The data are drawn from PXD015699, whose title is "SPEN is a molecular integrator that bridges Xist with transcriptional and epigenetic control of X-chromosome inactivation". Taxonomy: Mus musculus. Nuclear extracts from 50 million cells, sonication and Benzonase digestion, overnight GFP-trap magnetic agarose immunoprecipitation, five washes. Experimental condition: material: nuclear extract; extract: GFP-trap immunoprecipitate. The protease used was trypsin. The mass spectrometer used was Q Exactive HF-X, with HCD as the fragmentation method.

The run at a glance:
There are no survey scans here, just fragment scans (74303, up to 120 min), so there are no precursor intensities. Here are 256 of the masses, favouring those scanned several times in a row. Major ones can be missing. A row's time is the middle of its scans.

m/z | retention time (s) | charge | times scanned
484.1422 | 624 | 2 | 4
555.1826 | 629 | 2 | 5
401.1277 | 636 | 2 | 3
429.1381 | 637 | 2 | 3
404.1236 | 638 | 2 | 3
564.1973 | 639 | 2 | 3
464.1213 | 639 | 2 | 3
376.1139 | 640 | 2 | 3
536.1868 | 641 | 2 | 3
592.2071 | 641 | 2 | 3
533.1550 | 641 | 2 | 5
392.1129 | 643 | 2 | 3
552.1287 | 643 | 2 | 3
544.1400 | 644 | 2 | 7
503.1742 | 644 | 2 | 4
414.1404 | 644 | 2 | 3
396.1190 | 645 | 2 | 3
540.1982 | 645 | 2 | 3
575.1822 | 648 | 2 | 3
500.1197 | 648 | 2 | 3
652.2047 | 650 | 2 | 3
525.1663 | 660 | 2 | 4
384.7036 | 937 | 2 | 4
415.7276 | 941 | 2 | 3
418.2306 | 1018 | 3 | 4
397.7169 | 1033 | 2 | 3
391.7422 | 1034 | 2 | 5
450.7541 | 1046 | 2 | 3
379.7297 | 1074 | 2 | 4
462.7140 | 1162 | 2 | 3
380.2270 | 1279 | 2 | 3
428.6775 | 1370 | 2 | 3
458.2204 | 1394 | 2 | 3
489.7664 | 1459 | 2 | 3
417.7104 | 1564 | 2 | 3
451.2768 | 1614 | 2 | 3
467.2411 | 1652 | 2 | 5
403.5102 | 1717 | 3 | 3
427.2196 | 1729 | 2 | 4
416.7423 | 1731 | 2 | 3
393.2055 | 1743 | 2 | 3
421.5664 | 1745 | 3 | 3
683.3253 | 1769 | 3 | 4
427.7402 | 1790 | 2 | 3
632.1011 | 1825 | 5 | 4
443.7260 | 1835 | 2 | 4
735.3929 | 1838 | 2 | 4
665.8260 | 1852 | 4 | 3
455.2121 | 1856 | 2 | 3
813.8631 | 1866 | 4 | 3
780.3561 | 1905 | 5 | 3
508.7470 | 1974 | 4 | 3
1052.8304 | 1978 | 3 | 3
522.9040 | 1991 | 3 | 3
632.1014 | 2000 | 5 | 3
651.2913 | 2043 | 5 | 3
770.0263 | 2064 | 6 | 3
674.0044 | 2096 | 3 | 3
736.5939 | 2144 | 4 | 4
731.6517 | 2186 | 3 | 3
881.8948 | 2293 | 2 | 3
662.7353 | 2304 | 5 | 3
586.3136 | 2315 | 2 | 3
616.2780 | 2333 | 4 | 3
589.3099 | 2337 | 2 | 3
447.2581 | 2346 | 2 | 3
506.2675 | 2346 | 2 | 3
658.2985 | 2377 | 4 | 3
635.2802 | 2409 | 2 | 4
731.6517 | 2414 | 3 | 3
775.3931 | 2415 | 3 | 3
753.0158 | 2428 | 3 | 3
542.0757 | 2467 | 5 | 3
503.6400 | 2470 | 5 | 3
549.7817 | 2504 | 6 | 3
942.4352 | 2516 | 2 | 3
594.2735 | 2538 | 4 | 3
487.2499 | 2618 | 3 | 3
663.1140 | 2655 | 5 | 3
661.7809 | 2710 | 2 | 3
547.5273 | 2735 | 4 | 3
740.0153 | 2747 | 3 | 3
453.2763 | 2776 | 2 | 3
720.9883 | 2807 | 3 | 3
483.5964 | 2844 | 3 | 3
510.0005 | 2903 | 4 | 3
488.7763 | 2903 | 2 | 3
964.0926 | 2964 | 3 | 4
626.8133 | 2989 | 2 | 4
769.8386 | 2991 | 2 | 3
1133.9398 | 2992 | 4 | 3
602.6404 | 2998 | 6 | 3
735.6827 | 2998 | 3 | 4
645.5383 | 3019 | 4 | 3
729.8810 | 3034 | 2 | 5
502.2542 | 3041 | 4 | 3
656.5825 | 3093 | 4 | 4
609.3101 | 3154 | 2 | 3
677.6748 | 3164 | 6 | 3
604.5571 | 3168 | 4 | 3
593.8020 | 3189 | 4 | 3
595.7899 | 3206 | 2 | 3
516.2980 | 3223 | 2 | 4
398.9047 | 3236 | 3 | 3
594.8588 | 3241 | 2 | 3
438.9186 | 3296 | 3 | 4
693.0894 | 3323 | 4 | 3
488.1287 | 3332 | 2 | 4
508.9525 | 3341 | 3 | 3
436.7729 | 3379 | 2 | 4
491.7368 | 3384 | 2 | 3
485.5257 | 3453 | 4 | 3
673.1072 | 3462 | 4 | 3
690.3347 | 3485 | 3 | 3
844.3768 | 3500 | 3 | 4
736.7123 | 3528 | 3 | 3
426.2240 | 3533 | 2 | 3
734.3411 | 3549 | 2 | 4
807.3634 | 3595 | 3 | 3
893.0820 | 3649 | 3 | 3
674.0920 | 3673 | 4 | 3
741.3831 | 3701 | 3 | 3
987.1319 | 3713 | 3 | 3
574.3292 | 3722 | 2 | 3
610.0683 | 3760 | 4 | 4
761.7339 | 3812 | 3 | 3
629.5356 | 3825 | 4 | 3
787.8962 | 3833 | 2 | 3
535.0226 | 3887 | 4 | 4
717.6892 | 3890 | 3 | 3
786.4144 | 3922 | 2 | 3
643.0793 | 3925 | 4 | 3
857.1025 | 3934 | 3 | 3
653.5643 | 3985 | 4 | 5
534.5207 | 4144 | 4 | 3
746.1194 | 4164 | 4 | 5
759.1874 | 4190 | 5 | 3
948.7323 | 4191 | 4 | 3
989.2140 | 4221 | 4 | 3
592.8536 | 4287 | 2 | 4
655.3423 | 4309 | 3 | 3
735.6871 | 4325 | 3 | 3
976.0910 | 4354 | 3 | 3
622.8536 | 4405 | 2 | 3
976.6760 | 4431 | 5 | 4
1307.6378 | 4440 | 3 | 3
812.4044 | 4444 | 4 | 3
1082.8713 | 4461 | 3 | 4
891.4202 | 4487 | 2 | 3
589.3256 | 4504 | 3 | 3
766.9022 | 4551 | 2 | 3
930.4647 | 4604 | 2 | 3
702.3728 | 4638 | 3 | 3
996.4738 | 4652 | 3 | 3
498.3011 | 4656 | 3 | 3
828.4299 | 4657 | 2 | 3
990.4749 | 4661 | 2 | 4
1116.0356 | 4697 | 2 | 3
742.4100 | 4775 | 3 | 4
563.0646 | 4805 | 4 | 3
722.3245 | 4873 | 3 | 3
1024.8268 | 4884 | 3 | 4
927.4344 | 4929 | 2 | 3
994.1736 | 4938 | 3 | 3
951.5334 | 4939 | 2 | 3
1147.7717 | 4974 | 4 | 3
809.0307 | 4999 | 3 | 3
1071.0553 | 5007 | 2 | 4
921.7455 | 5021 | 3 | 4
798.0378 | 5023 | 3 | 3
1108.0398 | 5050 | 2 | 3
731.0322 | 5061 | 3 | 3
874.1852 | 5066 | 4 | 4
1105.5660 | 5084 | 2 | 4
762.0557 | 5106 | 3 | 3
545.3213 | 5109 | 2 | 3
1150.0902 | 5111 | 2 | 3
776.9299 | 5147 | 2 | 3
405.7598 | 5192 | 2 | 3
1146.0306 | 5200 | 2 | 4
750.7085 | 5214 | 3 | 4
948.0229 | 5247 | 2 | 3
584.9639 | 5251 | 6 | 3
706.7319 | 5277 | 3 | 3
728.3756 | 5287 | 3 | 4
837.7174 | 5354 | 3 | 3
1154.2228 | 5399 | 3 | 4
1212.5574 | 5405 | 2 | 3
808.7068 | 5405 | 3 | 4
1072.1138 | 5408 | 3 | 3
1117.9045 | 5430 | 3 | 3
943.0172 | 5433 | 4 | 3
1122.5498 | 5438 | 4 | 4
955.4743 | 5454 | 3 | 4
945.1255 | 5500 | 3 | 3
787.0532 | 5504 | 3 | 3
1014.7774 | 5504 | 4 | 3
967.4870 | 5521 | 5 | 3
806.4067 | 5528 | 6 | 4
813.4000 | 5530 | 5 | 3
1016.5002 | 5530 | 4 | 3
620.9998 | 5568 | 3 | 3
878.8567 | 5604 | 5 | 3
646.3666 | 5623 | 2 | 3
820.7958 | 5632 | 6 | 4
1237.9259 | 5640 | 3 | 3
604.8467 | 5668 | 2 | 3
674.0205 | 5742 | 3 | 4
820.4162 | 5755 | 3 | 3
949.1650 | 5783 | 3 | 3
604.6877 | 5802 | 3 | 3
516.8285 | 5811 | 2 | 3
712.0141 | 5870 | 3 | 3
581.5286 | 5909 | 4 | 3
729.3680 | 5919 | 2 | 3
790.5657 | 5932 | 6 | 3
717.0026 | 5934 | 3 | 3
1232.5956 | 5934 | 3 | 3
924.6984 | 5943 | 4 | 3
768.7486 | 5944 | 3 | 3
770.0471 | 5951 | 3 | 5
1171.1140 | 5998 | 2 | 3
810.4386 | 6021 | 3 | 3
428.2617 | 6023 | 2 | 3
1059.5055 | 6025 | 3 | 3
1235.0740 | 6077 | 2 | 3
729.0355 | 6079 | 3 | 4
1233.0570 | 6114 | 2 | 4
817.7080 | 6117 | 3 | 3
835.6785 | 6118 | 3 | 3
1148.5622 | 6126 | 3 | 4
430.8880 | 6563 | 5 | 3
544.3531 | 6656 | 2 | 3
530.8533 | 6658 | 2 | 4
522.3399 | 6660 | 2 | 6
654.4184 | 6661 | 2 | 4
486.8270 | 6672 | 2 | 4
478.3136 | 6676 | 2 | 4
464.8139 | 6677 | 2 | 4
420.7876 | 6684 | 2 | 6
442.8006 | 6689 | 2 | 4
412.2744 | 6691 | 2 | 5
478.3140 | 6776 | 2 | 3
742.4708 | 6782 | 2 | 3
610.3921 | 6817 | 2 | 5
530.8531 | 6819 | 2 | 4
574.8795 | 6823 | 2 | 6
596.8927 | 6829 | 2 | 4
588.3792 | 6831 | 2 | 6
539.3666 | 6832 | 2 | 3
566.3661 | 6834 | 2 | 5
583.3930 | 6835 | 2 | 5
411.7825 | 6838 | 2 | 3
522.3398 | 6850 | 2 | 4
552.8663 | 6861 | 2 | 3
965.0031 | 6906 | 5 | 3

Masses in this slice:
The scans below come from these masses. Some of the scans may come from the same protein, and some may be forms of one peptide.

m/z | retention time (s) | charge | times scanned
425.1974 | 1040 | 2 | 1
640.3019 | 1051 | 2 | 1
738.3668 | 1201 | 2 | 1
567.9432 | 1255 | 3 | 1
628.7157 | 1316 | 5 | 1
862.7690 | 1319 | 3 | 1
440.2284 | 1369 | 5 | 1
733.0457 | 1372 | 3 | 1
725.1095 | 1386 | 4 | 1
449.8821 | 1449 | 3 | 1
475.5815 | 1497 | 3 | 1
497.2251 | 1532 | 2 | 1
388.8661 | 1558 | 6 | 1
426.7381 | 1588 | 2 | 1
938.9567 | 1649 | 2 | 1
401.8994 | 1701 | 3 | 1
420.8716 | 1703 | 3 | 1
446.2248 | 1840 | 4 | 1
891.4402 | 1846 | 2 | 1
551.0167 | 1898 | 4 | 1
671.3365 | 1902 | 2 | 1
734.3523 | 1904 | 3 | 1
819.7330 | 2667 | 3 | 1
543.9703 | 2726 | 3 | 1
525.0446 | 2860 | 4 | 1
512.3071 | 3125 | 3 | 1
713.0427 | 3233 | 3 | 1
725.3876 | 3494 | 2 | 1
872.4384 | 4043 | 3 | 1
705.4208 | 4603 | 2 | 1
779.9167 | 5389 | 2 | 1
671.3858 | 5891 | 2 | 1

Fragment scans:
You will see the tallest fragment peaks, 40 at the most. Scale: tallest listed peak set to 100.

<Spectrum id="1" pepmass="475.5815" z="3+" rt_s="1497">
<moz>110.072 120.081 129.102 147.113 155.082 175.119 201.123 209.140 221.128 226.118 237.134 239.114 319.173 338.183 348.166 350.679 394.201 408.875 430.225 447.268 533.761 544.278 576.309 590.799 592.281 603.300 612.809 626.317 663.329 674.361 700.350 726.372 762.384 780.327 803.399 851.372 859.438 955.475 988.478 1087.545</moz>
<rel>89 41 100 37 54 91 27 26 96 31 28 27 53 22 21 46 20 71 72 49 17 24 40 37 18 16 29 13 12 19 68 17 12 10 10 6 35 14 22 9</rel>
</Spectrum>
Top candidate: VTHVEPWEKGSR, 99%
Peak assignments: 110.072 is immonium H | 175.119 is y1+ | 201.123 is b2+ | 209.140 is internal HV-CO | 237.134 is internal HV | 239.114 is internal TH | 319.173 is y3+ | 338.183 is b3+ | 408.875 is y10+++ | 430.225 is y7++ | 447.268 is y4+ | 544.278 is y9++ | 576.309 is y5+ | 612.809 is y10++ | 663.329 is y11++ | 762.384 is y6+ | 859.438 is y7+ | 988.478 is y8+ | 1087.545 is y9+

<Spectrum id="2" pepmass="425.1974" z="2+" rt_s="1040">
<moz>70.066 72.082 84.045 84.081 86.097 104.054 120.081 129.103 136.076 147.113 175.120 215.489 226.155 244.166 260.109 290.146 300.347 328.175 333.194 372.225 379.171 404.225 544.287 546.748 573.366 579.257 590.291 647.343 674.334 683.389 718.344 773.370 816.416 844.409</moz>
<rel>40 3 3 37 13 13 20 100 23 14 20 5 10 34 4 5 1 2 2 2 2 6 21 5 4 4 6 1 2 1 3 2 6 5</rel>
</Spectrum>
Top candidate: MQADAGTR, 90%
Peak assignments: 84.045 is immonium Q-NH3 | 104.054 is immonium M | 175.120 is y1+ | 260.109 is b2+ | 333.194 is y3+ | 404.225 is y4+ | 590.291 is y6+ | 718.344 is y7+

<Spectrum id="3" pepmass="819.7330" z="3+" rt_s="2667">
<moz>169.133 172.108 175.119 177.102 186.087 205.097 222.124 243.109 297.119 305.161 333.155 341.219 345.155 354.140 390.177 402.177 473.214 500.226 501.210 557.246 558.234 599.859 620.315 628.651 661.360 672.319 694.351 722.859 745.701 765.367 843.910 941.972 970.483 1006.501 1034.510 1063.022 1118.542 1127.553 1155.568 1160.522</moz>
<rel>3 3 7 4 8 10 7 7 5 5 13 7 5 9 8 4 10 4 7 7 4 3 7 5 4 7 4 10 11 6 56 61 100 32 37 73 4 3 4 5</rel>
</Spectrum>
Top candidate: FGQGGAGPVGGQGPR(+14.02)GMGPGTPAGYGR, 35%
Peak assignments: 175.119 is y1+ | 177.102 is a2+ | 186.087 is internal GQ | 205.097 is b2+ | 243.109 is internal GQG | 305.161 is a3+ | 333.155 is b3+ | 390.177 is b4+ | 500.226 is b6-H2O+ | 501.210 is b6-NH3+ | 557.246 is b7-H2O+ | 558.234 is b7-NH3+ | 620.315 is y6+ | 694.351 is y14++ | 722.859 is y15++ | 843.910 is y18++ | 941.972 is y20++ | 970.483 is y21++ | 1034.510 is y23++ | 1063.022 is y24++ | 1118.542 is y25-NH3++ | 1155.568 is y26++

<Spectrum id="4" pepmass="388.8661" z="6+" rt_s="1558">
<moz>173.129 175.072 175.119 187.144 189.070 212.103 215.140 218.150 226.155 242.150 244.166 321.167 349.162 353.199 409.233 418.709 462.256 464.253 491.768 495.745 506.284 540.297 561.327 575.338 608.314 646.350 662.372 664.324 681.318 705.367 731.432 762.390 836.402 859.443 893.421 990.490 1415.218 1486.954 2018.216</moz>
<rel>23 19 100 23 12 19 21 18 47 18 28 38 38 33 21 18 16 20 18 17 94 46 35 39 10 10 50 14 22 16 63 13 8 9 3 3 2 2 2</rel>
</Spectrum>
Top candidate: MPGGPKPGGGPGMGAPGGHPKPPHR, 90%
Peak assignments: 175.119 is y1+ | 212.103 is internal PGG | 349.162 is internal PGGH | 409.233 is y3+ | 418.709 is b10++ | 491.768 is y9++ | 495.745 is b12++ | 506.284 is y4+ | 540.297 is y10++ | 731.432 is y6+ | 836.402 is b10+ | 990.490 is b12+

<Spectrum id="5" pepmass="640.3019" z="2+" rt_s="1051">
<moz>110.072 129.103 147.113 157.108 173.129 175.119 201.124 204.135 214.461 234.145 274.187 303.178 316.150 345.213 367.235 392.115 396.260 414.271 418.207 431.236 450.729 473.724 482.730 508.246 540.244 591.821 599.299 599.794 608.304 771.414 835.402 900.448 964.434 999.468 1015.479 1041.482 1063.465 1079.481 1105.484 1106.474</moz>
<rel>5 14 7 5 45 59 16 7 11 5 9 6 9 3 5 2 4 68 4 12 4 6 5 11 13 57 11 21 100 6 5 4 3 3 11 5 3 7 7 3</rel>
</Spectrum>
Top candidate: SLDEM(+15.99)EKQQR, 99%
Peak assignments: 157.108 is y1-H2O+ | 173.129 is a2+ | 175.119 is y1+ | 201.124 is b2+ | 303.178 is y2+ | 316.150 is b3+ | 392.115 is internal DEM(+15.99) | 418.207 is y6++ | 431.236 is y3+ | 450.729 is y7-CH4SO++ | 473.724 is y7-H2O++ | 482.730 is y7++ | 508.246 is y8-CH4SO++ | 540.244 is y8++ | 608.304 is precursor-CH4SO++ | 771.414 is y6-CH4SO+ | 835.402 is y6+ | 900.448 is y7-CH4SO+ | 1015.479 is y8-CH4SO+ | 1041.482 is b9-CH4SO+ | 1079.481 is y8+ | 1105.484 is b9+

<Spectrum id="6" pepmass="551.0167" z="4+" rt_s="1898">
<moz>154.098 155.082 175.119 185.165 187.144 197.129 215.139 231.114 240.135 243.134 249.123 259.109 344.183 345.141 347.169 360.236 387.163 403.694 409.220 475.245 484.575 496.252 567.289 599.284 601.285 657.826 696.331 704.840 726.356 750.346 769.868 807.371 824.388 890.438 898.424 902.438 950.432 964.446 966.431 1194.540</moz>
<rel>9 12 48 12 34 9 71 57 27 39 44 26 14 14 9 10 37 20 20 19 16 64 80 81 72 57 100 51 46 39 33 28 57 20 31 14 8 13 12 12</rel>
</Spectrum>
Top candidate: QEELRRMEELHSQEMQK, 90%
Peak assignments: 345.141 is internal SQE | 484.575 is b11+++ | 599.284 is b14+++ | 601.285 is b9++ | 657.826 is b10++ | 726.356 is b11++ | 750.346 is y6+ | 769.868 is b12++ | 898.424 is b14++

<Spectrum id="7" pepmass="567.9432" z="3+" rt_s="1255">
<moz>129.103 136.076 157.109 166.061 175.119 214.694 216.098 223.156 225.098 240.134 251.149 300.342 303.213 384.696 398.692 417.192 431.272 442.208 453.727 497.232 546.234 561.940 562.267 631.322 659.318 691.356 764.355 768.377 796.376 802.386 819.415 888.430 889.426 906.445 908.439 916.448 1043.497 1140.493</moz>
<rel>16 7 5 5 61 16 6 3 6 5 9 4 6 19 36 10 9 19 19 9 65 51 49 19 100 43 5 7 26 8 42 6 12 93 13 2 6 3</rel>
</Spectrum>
Top candidate: RMEELHSQEMQKR, 99%
Peak assignments: 157.109 is y1-H2O+ | 175.119 is y1+ | 216.098 is internal SQ | 223.156 is internal LH-CO | 225.098 is internal HS | 251.149 is internal LH | 303.213 is y2+ | 398.692 is b6++ | 417.192 is b3+ | 431.272 is y3+ | 442.208 is b7++ | 453.727 is y7++ | 497.232 is b8-H2O++ | 546.234 is b4+ | 561.940 is precursor-H2O+++ | 562.267 is precursor-NH3+++ | 631.322 is a5+ | 659.318 is b5+ | 691.356 is y5+ | 764.355 is b12++ | 768.377 is a6+ | 796.376 is b6+ | 802.386 is y6-NH3+ | 819.415 is y6+ | 888.430 is y7-H2O+ | 889.426 is y7-NH3+ | 906.445 is y7+ | 1043.497 is y8+

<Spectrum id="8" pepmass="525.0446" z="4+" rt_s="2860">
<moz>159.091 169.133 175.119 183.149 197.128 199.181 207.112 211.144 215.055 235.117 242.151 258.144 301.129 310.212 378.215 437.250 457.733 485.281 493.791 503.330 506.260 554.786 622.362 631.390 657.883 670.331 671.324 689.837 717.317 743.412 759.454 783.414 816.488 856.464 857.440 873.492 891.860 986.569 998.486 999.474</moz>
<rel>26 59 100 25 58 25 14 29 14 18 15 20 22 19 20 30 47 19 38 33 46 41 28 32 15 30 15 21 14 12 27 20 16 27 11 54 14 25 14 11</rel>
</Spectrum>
Top candidate: LQYHAGLASGLLNQQSLKR, 99%
Peak assignments: 175.119 is y1+ | 242.151 is b2+ | 258.144 is internal SGL | 301.129 is internal YH | 437.250 is y7++ | 485.281 is y8-NH3++ | 493.791 is y8++ | 503.330 is y4+ | 622.362 is y11++ | 631.390 is y5+ | 657.883 is y12++ | 670.331 is b6+ | 759.454 is y6+ | 783.414 is b7+ | 856.464 is y7-NH3+ | 873.492 is y7+ | 986.569 is y8+

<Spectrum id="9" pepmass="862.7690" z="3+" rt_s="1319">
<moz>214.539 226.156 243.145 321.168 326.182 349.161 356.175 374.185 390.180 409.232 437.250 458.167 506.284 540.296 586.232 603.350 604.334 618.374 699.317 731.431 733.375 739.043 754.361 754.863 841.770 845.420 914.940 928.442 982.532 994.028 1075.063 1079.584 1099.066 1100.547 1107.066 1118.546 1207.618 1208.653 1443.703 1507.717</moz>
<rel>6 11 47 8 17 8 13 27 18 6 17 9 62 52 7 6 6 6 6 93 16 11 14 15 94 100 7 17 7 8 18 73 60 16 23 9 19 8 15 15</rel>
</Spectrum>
Compared with scan 4, the neutral mass is about 258.13 Da heavier. The peaks in common include scan 4's y3+, y4+, y6+ and y10++.
Top candidate: GGKMPGGPKPGGGPGM(+15.99)GAPGGHPKPPHR, 75%; alternatively GGKM(+15.99)PGGPKPGGGPGMGAPGGHPKPPHR, 15%
Peak assignments for the first candidate: 226.156 is internal PK | 243.145 is b3+ | 349.161 is internal PGGH | 356.175 is b4-H2O+ | 374.185 is b4+ | 409.232 is y3+ | 437.250 is internal PGGPK | 506.284 is y4+ | 540.296 is y10++ | 731.431 is y6+ | 754.361 is b18++ | 754.863 is b18++ 13C | 928.442 is b22++ | 982.532 is y9+ | 1075.063 is y24-CH4SO++ | 1079.584 is y10+ | 1107.066 is y24++ | 1507.717 is b18+

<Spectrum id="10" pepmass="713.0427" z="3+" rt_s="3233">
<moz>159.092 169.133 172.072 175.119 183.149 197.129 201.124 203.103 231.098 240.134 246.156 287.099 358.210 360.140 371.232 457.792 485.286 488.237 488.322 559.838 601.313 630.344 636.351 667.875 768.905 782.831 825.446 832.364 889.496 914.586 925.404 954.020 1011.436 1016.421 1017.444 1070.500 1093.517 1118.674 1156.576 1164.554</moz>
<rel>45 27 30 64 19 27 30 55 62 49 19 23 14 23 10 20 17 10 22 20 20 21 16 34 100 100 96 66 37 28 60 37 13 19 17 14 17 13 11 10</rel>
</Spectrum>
Top candidate: TEEKISDSEGFKANLSLLR, 99%
Peak assignments: 175.119 is y1+ | 201.124 is internal IS | 203.103 is a2+ | 231.098 is b2+ | 360.140 is b3+ | 371.232 is internal EKI | 457.792 is y8++ | 488.237 is b4+ | 488.322 is y4+ | 559.838 is y10++ | 601.313 is b5+ | 636.351 is y17+++ | 667.875 is y12++ | 768.905 is y14++ | 825.446 is y15++ | 889.496 is y16++ | 914.586 is y8+ | 954.020 is y17++ | 1118.674 is y10+

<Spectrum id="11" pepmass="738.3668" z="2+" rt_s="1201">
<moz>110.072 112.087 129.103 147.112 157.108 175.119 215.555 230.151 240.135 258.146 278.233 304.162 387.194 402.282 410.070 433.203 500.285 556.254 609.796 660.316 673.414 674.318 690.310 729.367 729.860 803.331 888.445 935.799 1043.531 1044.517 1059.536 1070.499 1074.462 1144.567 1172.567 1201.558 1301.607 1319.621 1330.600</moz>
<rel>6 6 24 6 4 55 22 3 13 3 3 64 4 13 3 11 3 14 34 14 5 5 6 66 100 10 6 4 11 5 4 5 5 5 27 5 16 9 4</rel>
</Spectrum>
Top candidate: KEMQLRQEEER, 99%
Peak assignments: 112.087 is immonium R-NH3 | 157.108 is y1-H2O+ | 175.119 is y1+ | 230.151 is a2+ | 240.135 is b2-H2O+ | 258.146 is b2+ | 304.162 is y2+ | 433.203 is y3+ | 609.796 is y9++ | 674.318 is y10++ | 690.310 is y5+ | 729.367 is precursor-H2O++ | 729.860 is precursor-NH3++ | 1043.531 is b8+ | 1172.567 is b9+ | 1201.558 is y9-NH3+ | 1301.607 is b10+ | 1330.600 is y10-NH3+

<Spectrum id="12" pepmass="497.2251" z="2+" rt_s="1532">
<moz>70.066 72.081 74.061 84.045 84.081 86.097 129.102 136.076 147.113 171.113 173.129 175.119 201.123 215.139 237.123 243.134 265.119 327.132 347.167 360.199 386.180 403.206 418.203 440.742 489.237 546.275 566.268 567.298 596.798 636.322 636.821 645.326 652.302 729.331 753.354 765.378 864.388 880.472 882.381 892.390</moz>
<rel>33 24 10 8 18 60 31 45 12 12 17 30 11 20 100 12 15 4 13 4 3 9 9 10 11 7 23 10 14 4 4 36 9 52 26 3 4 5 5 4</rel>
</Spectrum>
Top candidate: TYYYNNR, 99%
Peak assignments: 74.061 is a1+ | 136.076 is immonium Y | 175.119 is y1+ | 237.123 is a2+ | 265.119 is b2+ | 386.180 is y3-NH3+ | 403.206 is y3+ | 566.268 is y4+ | 729.331 is y5+ | 892.390 is y6+

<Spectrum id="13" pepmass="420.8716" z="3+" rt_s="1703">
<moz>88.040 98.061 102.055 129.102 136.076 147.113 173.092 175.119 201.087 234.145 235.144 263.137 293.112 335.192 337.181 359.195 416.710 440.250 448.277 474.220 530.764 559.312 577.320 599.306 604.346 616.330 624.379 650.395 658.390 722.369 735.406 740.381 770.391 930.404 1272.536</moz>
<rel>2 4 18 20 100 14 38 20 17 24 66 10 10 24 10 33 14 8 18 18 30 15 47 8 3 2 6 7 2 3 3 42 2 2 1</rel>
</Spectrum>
Top candidate: AELDDTPMRGR, 99%
Peak assignments: 88.040 is immonium D | 102.055 is immonium E | 173.092 is a2+ | 175.119 is y1+ | 201.087 is b2+ | 359.195 is y6++ | 416.710 is y7++ | 474.220 is y8++ | 530.764 is y9++ | 599.306 is y5-NH3+ | 616.330 is y5+ | 930.404 is y8-NH3+

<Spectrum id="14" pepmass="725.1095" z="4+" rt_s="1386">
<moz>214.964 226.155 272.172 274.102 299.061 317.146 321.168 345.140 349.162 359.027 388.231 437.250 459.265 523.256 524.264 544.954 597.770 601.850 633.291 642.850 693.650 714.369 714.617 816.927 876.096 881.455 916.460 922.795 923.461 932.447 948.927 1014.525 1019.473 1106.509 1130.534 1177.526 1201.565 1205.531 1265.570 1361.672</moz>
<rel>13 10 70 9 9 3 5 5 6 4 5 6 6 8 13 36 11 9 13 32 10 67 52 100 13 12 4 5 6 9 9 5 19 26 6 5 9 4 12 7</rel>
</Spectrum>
Top candidate: MPGGPKPGGGPGM(+15.99)GAPGGHPKPPHRGGGEPR, 30%; alternatively M(+15.99)PGGPKPGGGPGMGAPGGHPKPPHRGGGEPR, 30%
Peak assignments for the first candidate: 226.155 is internal PK | 272.172 is y2+ | 349.162 is internal PGGH | 437.250 is internal PGGPK | 544.954 is y16+++ | 597.770 is b14++ | 633.291 is b15++ | 642.850 is y12++ | 816.927 is y16++ | 876.096 is b29+++ | 922.795 is y30+++ | 1130.534 is b14-CH4SO+ | 1265.570 is b15+

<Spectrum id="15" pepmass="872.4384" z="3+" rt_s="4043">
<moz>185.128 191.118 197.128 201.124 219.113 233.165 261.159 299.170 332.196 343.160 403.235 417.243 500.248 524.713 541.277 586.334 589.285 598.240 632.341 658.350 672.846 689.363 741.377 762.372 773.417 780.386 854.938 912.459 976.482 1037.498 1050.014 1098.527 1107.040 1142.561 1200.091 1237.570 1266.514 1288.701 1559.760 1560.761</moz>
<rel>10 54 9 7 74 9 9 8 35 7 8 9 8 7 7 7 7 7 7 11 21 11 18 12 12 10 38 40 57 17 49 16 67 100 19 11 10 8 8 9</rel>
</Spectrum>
Top candidate: AFIANFQDNLHSVNRDLNELER, 99%
Peak assignments: 185.128 is internal IA | 191.118 is a2+ | 219.113 is b2+ | 233.165 is internal FI-CO | 261.159 is internal FI | 299.170 is internal IAN | 332.196 is b3+ | 343.160 is internal DNL | 403.235 is b4+ | 417.243 is y3+ | 500.248 is b5-NH3+ | 672.846 is y11++ | 741.377 is y12++ | 773.417 is y6+ | 854.938 is y14++ | 912.459 is y15++ | 976.482 is y16++ | 1050.014 is y17++ | 1098.527 is y18-NH3++ | 1107.040 is y18++ | 1142.561 is y19++

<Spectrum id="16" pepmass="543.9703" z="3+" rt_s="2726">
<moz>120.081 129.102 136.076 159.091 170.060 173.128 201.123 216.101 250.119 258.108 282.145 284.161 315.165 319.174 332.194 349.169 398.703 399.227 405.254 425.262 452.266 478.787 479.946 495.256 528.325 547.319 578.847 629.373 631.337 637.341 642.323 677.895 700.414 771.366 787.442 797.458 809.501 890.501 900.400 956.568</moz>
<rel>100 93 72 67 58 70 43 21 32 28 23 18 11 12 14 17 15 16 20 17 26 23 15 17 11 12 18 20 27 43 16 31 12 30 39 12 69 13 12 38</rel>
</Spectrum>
Top candidate: SSTPTTVFPIRAPQK, 90%
Peak assignments: 120.081 is immonium F | 129.102 is y1-H2O+ | 258.108 is b3-H2O+ | 399.227 is internal PTTV | 405.254 is y7++ | 452.266 is y12+++ | 478.787 is y8++ | 528.325 is y9++ | 578.847 is y10++ | 629.373 is y11++ | 677.895 is y12++ | 809.501 is y7+ | 956.568 is y8+

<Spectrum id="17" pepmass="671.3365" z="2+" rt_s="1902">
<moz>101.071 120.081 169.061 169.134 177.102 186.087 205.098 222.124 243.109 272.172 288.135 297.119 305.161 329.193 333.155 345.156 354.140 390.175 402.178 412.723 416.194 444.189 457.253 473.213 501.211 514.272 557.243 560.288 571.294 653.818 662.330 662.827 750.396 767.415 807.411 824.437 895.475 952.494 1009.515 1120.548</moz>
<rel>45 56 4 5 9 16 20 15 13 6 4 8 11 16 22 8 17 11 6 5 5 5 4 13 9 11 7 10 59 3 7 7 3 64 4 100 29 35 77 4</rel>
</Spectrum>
Top candidate: FGQGGAGPVGGQGPR, 99%
Peak assignments: 101.071 is immonium Q | 120.081 is immonium F | 177.102 is a2+ | 186.087 is internal GQ | 205.098 is b2+ | 243.109 is internal GQG | 272.172 is y2+ | 305.161 is a3+ | 329.193 is y3+ | 333.155 is b3+ | 390.175 is b4+ | 412.723 is y9++ | 457.253 is y4+ | 501.211 is b6-NH3+ | 514.272 is y5+ | 557.243 is b7-H2O+ | 571.294 is y6+ | 662.330 is precursor-H2O++ | 662.827 is precursor-NH3++ | 750.396 is y8-NH3+ | 767.415 is y8+ | 807.411 is y9-NH3+ | 824.437 is y9+ | 895.475 is y10+ | 952.494 is y11+ | 1009.515 is y12+ | 1120.548 is y13-NH3+

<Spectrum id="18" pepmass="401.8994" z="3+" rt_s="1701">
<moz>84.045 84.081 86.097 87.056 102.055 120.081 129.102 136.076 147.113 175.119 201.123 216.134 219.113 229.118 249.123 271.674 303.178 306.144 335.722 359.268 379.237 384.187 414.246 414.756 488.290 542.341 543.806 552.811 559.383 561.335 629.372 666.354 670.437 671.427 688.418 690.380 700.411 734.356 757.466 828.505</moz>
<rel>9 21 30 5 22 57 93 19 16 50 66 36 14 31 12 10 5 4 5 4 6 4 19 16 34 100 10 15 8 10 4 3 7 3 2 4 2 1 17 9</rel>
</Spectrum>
Top candidate: VEFASKPAARK, 99%
Peak assignments: 84.045 is immonium E-H2O | 84.081 is immonium K-NH3 | 102.055 is immonium E | 120.081 is immonium F | 129.102 is y1-H2O+ | 147.113 is y1+ | 201.123 is a2+ | 216.134 is internal SK | 219.113 is internal FA | 229.118 is b2+ | 271.674 is y5++ | 306.144 is internal FAS | 335.722 is y6++ | 379.237 is y7++ | 414.756 is y8++ | 488.290 is y9++ | 542.341 is y5+ | 543.806 is y10-H2O++ | 552.811 is y10++ | 670.437 is y6+ | 757.466 is y7+ | 828.505 is y8+

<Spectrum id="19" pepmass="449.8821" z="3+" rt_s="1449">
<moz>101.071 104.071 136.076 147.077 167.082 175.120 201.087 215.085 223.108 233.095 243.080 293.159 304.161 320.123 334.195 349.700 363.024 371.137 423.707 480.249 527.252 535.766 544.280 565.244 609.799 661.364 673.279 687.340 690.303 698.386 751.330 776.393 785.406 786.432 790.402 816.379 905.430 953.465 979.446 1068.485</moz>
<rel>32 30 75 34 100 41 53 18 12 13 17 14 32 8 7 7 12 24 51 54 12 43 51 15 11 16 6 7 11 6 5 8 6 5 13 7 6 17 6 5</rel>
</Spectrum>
Relative to scan 11, the neutral mass is about 128.09 Da lighter. Shared peaks include scan 11's y1+, y2+, y5+ and y9++.
Top candidate: EMQLRQEEER, 99%
Peak assignments: 101.071 is immonium Q | 175.120 is y1+ | 233.095 is a2+ | 243.080 is b2-H2O+ | 304.161 is y2+ | 371.137 is b3-H2O+ | 423.707 is y6++ | 480.249 is y7++ | 535.766 is y8-NH3++ | 544.280 is y8++ | 609.799 is y9++ | 673.279 is y5-NH3+ | 690.303 is y5+

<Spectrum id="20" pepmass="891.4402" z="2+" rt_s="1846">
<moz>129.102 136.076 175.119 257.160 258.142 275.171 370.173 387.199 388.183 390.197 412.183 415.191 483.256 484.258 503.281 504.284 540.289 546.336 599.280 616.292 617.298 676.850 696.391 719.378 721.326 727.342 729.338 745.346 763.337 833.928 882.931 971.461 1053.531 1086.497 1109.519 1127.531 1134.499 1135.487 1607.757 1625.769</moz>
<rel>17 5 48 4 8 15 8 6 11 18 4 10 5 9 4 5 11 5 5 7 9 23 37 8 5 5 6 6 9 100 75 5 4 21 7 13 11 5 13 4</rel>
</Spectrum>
Top candidate: DGKEGIEEIDRHVER, 99%
Peak assignments: 175.119 is y1+ | 412.183 is b4-H2O+ | 540.289 is y4+ | 676.850 is y11++ | 696.391 is y5+ | 729.338 is b7+ | 833.928 is y14++ | 882.931 is precursor-NH3++ | 971.461 is b9+ | 1086.497 is b10+ | 1607.757 is b14+

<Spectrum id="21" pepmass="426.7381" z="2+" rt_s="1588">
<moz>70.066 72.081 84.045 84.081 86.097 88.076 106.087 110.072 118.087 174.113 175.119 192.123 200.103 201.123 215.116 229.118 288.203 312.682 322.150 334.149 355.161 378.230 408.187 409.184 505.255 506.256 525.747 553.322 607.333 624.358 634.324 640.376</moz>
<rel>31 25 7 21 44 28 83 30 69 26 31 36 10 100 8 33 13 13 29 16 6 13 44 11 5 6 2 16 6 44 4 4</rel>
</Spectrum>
Top candidate: DLAQHLR, 95%
Peak assignments: 84.045 is immonium Q-NH3 | 86.097 is immonium L/I | 110.072 is immonium H | 175.119 is y1+ | 200.103 is internal AQ | 201.123 is a2+ | 229.118 is b2+ | 288.203 is y2+ | 312.682 is y5++ | 553.322 is y4+ | 607.333 is y5-NH3+ | 624.358 is y5+

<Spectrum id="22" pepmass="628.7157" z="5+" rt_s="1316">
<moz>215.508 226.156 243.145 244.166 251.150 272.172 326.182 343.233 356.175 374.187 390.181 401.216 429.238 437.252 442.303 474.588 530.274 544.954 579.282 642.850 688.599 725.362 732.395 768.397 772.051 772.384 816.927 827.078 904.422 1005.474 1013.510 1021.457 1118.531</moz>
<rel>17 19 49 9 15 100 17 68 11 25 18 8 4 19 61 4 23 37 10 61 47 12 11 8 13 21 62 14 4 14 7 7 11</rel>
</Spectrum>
Top candidate: GGKMPGGPKPGGGPGM(+15.99)GAPGGHPKPPHRGGGEPR, 75%; alternatively GGKM(+15.99)PGGPKPGGGPGMGAPGGHPKPPHRGGGEPR, 15%
Peak assignments for the first candidate: 226.156 is internal PK | 243.145 is b3+ | 272.172 is y2+ | 356.175 is b4-H2O+ | 374.187 is b4+ | 401.216 is y3+ | 437.252 is internal PGGPK | 474.588 is y13+++ | 530.274 is y10++ | 544.954 is y16+++ | 642.850 is y12++ | 768.397 is y15++ | 816.927 is y16++

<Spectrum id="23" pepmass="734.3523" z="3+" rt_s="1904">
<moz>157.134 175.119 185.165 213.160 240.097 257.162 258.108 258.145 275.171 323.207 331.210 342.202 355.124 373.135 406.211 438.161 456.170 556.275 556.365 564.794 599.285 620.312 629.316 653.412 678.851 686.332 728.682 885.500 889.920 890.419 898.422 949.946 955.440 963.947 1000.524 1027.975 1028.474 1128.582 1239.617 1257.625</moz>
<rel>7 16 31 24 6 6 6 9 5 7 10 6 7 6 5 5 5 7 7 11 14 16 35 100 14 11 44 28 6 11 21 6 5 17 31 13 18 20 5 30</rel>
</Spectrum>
Top candidate: QEELRRMEELHSQEMQK, 90%
Peak assignments: 240.097 is b2-H2O+ | 257.162 is y2-H2O+ | 258.108 is b2+ | 258.145 is y2-NH3+ | 275.171 is y2+ | 406.211 is y3+ | 728.682 is precursor-NH3+++ | 898.422 is b14++ | 963.947 is b15++ | 1027.975 is b16++ | 1028.474 is y16-NH3++

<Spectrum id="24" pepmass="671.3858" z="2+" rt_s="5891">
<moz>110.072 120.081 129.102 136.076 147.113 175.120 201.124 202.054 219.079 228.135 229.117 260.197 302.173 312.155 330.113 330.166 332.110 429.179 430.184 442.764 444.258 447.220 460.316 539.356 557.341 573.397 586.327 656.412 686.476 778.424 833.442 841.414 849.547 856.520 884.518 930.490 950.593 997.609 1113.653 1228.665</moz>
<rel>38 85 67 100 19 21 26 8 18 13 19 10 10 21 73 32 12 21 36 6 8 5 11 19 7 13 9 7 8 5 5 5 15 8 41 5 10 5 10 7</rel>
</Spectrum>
Top candidate: LDYTYLISILK, 99%
Peak assignments: 129.102 is y1-H2O+ | 136.076 is immonium Y | 147.113 is y1+ | 201.124 is a2+ | 229.117 is b2+ | 260.197 is y2+ | 460.316 is y4+ | 557.341 is y9++ | 573.397 is y5+ | 686.476 is y6+ | 849.547 is y7+ | 950.593 is y8+ | 1113.653 is y9+ | 1228.665 is y10+

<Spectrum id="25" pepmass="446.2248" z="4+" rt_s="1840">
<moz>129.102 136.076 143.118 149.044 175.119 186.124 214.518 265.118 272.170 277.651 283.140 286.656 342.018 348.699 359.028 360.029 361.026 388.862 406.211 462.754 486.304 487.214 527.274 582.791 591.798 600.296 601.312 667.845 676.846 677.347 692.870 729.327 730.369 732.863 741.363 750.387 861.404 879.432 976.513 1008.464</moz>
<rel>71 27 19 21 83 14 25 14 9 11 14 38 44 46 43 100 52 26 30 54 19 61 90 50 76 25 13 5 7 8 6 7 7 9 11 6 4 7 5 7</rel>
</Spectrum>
Top candidate: DGKEGIEEIDRHVER, 99%
Peak assignments: 175.119 is y1+ | 186.124 is internal GK | 283.140 is b3-H2O+ | 348.699 is y5++ | 406.211 is y6++ | 462.754 is y7++ | 487.214 is b5+ | 527.274 is y8++ | 582.791 is y9-H2O++ | 591.798 is y9++ | 600.296 is b6+ | 667.845 is y11-H2O++ | 676.846 is y11++ | 677.347 is y11++ 13C | 732.863 is y12-NH3++ | 741.363 is y12++

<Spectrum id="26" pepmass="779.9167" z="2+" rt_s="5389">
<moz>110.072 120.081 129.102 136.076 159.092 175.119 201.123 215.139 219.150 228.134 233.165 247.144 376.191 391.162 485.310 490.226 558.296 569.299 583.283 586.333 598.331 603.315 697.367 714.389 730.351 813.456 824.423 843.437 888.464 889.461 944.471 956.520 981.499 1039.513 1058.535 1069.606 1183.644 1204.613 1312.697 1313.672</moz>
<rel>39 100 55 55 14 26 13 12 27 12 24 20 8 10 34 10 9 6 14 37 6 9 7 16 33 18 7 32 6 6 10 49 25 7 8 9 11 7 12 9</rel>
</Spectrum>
Top candidate: VFENILLFSYTGR, 99%
Peak assignments: 120.081 is immonium F | 136.076 is immonium Y | 175.119 is y1+ | 219.150 is a2+ | 228.134 is internal NI | 247.144 is b2+ | 376.191 is b3+ | 391.162 is internal FEN | 490.226 is b4+ | 583.283 is y5+ | 603.315 is b5+ | 730.351 is y6+ | 843.437 is y7+ | 956.520 is y8+ | 1069.606 is y9+ | 1183.644 is y10+ | 1312.697 is y11+

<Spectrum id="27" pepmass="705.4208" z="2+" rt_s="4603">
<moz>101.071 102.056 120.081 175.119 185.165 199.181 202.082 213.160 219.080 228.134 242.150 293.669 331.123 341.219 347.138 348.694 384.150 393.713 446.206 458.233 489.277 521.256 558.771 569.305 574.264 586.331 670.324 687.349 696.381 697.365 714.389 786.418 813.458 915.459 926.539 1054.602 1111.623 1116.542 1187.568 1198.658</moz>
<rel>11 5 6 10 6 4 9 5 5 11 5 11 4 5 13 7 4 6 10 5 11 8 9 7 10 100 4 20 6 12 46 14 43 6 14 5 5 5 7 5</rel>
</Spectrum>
Top candidate: no confident match

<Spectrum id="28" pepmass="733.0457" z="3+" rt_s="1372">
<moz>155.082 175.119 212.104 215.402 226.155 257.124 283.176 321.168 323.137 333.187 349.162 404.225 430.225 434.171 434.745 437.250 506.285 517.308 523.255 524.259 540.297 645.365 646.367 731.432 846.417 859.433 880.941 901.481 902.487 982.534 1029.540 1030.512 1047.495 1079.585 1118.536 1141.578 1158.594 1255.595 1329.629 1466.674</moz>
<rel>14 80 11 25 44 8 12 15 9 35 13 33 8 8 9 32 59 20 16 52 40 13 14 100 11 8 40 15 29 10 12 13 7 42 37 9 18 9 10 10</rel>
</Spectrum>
Relative to scan 4, the neutral mass is about 131.04 Da lighter. The peaks in common include scan 4's y1+, y4+, y6+ and y10++. Shifted by that mass, divided by the ion's charge: scan 4's b12+ to 859.433 (b11+ here), b12++ to 430.225 (b11++ here).
Top candidate: PGGPKPGGGPGMGAPGGHPKPPHR, 90%
Peak assignments: 155.082 is b2+ | 175.119 is y1+ | 212.104 is b3+ | 226.155 is internal PK | 283.176 is internal GPK | 349.162 is internal PGGH | 430.225 is b11++ | 434.745 is y7++ | 437.250 is b5+ | 506.285 is y4+ | 524.259 is b13++ | 540.297 is y10++ | 731.432 is y6+ | 846.417 is b20++ | 859.433 is b11+ | 880.941 is y19++ | 982.534 is y9+ | 1047.495 is b13+ | 1079.585 is y10+ | 1118.536 is b14+ | 1255.595 is b16-NH3+ | 1329.629 is b17+ | 1466.674 is b18+

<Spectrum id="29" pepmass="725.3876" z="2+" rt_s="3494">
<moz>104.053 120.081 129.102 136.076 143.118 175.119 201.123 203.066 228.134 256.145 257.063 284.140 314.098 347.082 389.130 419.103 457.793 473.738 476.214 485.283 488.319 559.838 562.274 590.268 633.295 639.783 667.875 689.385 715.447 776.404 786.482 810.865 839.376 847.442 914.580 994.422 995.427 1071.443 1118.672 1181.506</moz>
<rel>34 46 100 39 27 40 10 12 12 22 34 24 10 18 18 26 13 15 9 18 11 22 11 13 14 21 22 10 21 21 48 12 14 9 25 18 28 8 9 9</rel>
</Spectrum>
Relative to scan 10, the neutral mass is about 687.35 Da lighter. Shared peaks include that scan's y1+, y4+, y8+, y8++, y10+, y10++ and y12++.
Top candidate: DSEGFKANLSLLR, 99%
Peak assignments: 120.081 is immonium F | 175.119 is y1+ | 203.066 is b2+ | 314.098 is b3-H2O+ | 389.130 is b4+ | 457.793 is y8++ | 488.319 is y4+ | 559.838 is y10++ | 667.875 is y12++ | 715.447 is y6+ | 786.482 is y7+ | 914.580 is y8+ | 1118.672 is y10+

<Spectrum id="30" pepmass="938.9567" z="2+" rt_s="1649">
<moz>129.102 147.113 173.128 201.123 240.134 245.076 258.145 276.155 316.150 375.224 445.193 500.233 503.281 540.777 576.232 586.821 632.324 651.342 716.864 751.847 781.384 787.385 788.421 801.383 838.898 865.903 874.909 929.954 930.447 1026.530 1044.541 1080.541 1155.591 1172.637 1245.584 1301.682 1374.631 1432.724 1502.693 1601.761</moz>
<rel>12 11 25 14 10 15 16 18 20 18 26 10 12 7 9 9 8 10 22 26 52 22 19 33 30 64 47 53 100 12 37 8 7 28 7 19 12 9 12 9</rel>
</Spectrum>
Compared with scan 5, this peptide measures about 597.31 Da heavier. Shared peaks include scan 5's b2+ and b3+. Moved by the same mass, divided by the ion's charge: scan 5's y6+ to 1432.724 (y11+ here), y6++ to 716.864 (y11++ here), y7++ to 781.384 (y12++ here), y8++ to 838.898 (y13++ here).
Top candidate: SLDEMEKQQREQVEK, 99%
Peak assignments: 129.102 is y1-H2O+ | 147.113 is y1+ | 173.128 is a2+ | 201.123 is b2+ | 245.076 is internal DE | 258.145 is y2-H2O+ | 276.155 is y2+ | 316.150 is b3+ | 375.224 is y3+ | 445.193 is b4+ | 503.281 is y4+ | 576.232 is b5+ | 586.821 is y9++ | 632.324 is y5+ | 651.342 is y10++ | 716.864 is y11++ | 751.847 is b12++ | 781.384 is y12++ | 788.421 is y6+ | 801.383 is b13++ | 838.898 is y13++ | 865.903 is b14++ | 929.954 is precursor-H2O++ | 930.447 is precursor-NH3++ | 1026.530 is y8-H2O+ | 1044.541 is y8+ | 1172.637 is y9+ | 1245.584 is b10+ | 1301.682 is y10+ | 1374.631 is b11+ | 1432.724 is y11+ | 1502.693 is b12+ | 1601.761 is b13+

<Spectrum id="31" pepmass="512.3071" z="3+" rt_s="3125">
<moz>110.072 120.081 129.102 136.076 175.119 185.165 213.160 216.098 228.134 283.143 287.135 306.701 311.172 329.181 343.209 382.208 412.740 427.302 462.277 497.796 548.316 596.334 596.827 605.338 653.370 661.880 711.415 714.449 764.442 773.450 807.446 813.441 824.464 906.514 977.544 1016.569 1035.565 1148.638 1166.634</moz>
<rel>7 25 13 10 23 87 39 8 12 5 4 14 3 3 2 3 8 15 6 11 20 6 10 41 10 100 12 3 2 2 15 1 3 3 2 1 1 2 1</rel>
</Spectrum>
Top candidate: LVLNTAVPDRLPAR, 99%
Peak assignments: 175.119 is y1+ | 185.165 is a2+ | 213.160 is b2+ | 216.098 is internal NT | 228.134 is internal LN | 287.135 is internal NTA | 306.701 is y5++ | 311.172 is internal LNT-H2O | 329.181 is internal LNT | 343.209 is y3+ | 412.740 is y7++ | 462.277 is y8++ | 497.796 is y9++ | 548.316 is y10++ | 596.334 is y11-H2O++ | 596.827 is y11-NH3++ | 605.338 is y11++ | 653.370 is y12-NH3++ | 661.880 is y12++ | 711.415 is y13++ | 807.446 is y7-NH3+ | 906.514 is y8-NH3+ | 977.544 is y9-NH3+

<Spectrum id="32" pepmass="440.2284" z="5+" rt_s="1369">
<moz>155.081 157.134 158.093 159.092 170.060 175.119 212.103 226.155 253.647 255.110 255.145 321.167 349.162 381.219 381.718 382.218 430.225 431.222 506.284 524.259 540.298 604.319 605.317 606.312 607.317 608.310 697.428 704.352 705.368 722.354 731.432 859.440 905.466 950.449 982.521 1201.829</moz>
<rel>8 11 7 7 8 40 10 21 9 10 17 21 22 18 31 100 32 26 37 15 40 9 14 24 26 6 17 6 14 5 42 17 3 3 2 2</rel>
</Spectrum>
The same neutral mass as scan 28, in a different charge state and at about the same time. The peaks in common include scan 28's b11+, b11++, b13++, y1+, y4+, y6+, y9+ and y10++.
Top candidate: PGGPKPGGGPGMGAPGGHPKPPHR, 90%
Peak assignments: 155.081 is b2+ | 158.093 is y1-NH3+ | 175.119 is y1+ | 212.103 is b3+ | 226.155 is internal PK | 253.647 is y4++ | 349.162 is internal PGGH | 430.225 is b11++ | 506.284 is y4+ | 524.259 is b13++ | 540.298 is y10++ | 604.319 is y12++ | 608.310 is b15++ | 705.368 is b9+ | 731.432 is y6+ | 859.440 is b11+ | 982.521 is y9+

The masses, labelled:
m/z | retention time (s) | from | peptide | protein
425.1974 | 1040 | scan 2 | MQADAGTR | Hirip3
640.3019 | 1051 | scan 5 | SLDEM(+15.99)EKQQR | Sfpq
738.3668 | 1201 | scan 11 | KEMQLRQEEER | Sfpq
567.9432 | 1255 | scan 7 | RMEELHSQEMQKR | Sfpq
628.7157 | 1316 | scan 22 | GGKMPGGPKPGGGPGM(+15.99)GAPGGHPKPPHRGGGEPR (site uncertain) | Sfpq
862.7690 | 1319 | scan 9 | GGKMPGGPKPGGGPGM(+15.99)GAPGGHPKPPHR (site uncertain) | Sfpq
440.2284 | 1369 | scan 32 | PGGPKPGGGPGMGAPGGHPKPPHR | Sfpq
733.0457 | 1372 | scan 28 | PGGPKPGGGPGMGAPGGHPKPPHR | Sfpq
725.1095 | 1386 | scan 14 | MPGGPKPGGGPGM(+15.99)GAPGGHPKPPHRGGGEPR (only a guess) | Sfpq, if the peptide is right
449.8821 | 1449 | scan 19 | EMQLRQEEER | Sfpq
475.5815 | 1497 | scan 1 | VTHVEPWEKGSR | Prpf38b
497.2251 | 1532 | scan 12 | TYYYNNR | Tcerg1
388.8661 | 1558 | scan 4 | MPGGPKPGGGPGMGAPGGHPKPPHR | Sfpq
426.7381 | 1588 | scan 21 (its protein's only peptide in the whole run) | DLAQHLR | Znf414 (rests on one peptide)
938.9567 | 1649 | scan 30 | SLDEMEKQQREQVEK | Sfpq
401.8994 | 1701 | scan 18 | VEFASKPAARK | Sfpq
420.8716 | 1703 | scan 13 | AELDDTPMRGR | Sfpq
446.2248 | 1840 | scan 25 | DGKEGIEEIDRHVER | Prpf38b
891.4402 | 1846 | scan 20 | DGKEGIEEIDRHVER | Prpf38b
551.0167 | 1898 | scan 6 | QEELRRMEELHSQEMQK | Sfpq
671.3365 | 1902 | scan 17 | FGQGGAGPVGGQGPR | Sfpq
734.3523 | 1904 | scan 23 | QEELRRMEELHSQEMQK | Sfpq
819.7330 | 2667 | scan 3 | FGQGGAGPVGGQGPR(+14.02)GMGPGTPAGYGR (only a guess) | Sfpq, if the peptide is right
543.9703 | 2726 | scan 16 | SSTPTTVFPIRAPQK | Thoc6
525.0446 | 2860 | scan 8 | LQYHAGLASGLLNQQSLKR | Med27
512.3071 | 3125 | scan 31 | LVLNTAVPDRLPAR | Cdc6
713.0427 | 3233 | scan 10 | TEEKISDSEGFKANLSLLR | Sfpq
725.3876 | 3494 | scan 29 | DSEGFKANLSLLR | Sfpq
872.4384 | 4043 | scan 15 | AFIANFQDNLHSVNRDLNELER | Med27
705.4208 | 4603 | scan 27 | unknown | -
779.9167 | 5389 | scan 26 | VFENILLFSYTGR | Zbtb43
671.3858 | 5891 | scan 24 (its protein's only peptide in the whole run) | LDYTYLISILK | Ptcd1 (rests on one peptide)

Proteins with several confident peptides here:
- Scans 1, 20 and 25: 2 peptides of Pre-mRNA-splicing factor 38B (Prpf38b, Q80SY5). These scans cover residues 94-105 and 244-258 of its 542 residues.
- Scans 4, 5, 6, 7, 9, 10, 11, 13, 17, 18, 19, 22, 23, 28, 29, 30 and 32: 15 peptides of Splicing factor, proline- and glutamine-rich (Sfpq, Q8VIJ6). These scans cover residues 201-234, 260-278, 342-352, 408-418, 488-502, 535-563 and 659-673 of its 699 residues. Scans 3 and 14 may belong here too.
- Scans 8 and 15: 2 peptides of Mediator of RNA polymerase II transcription subunit 27 (Med27, Q9DB40). These scans cover residues 51-72 and 117-135 of its 311 residues.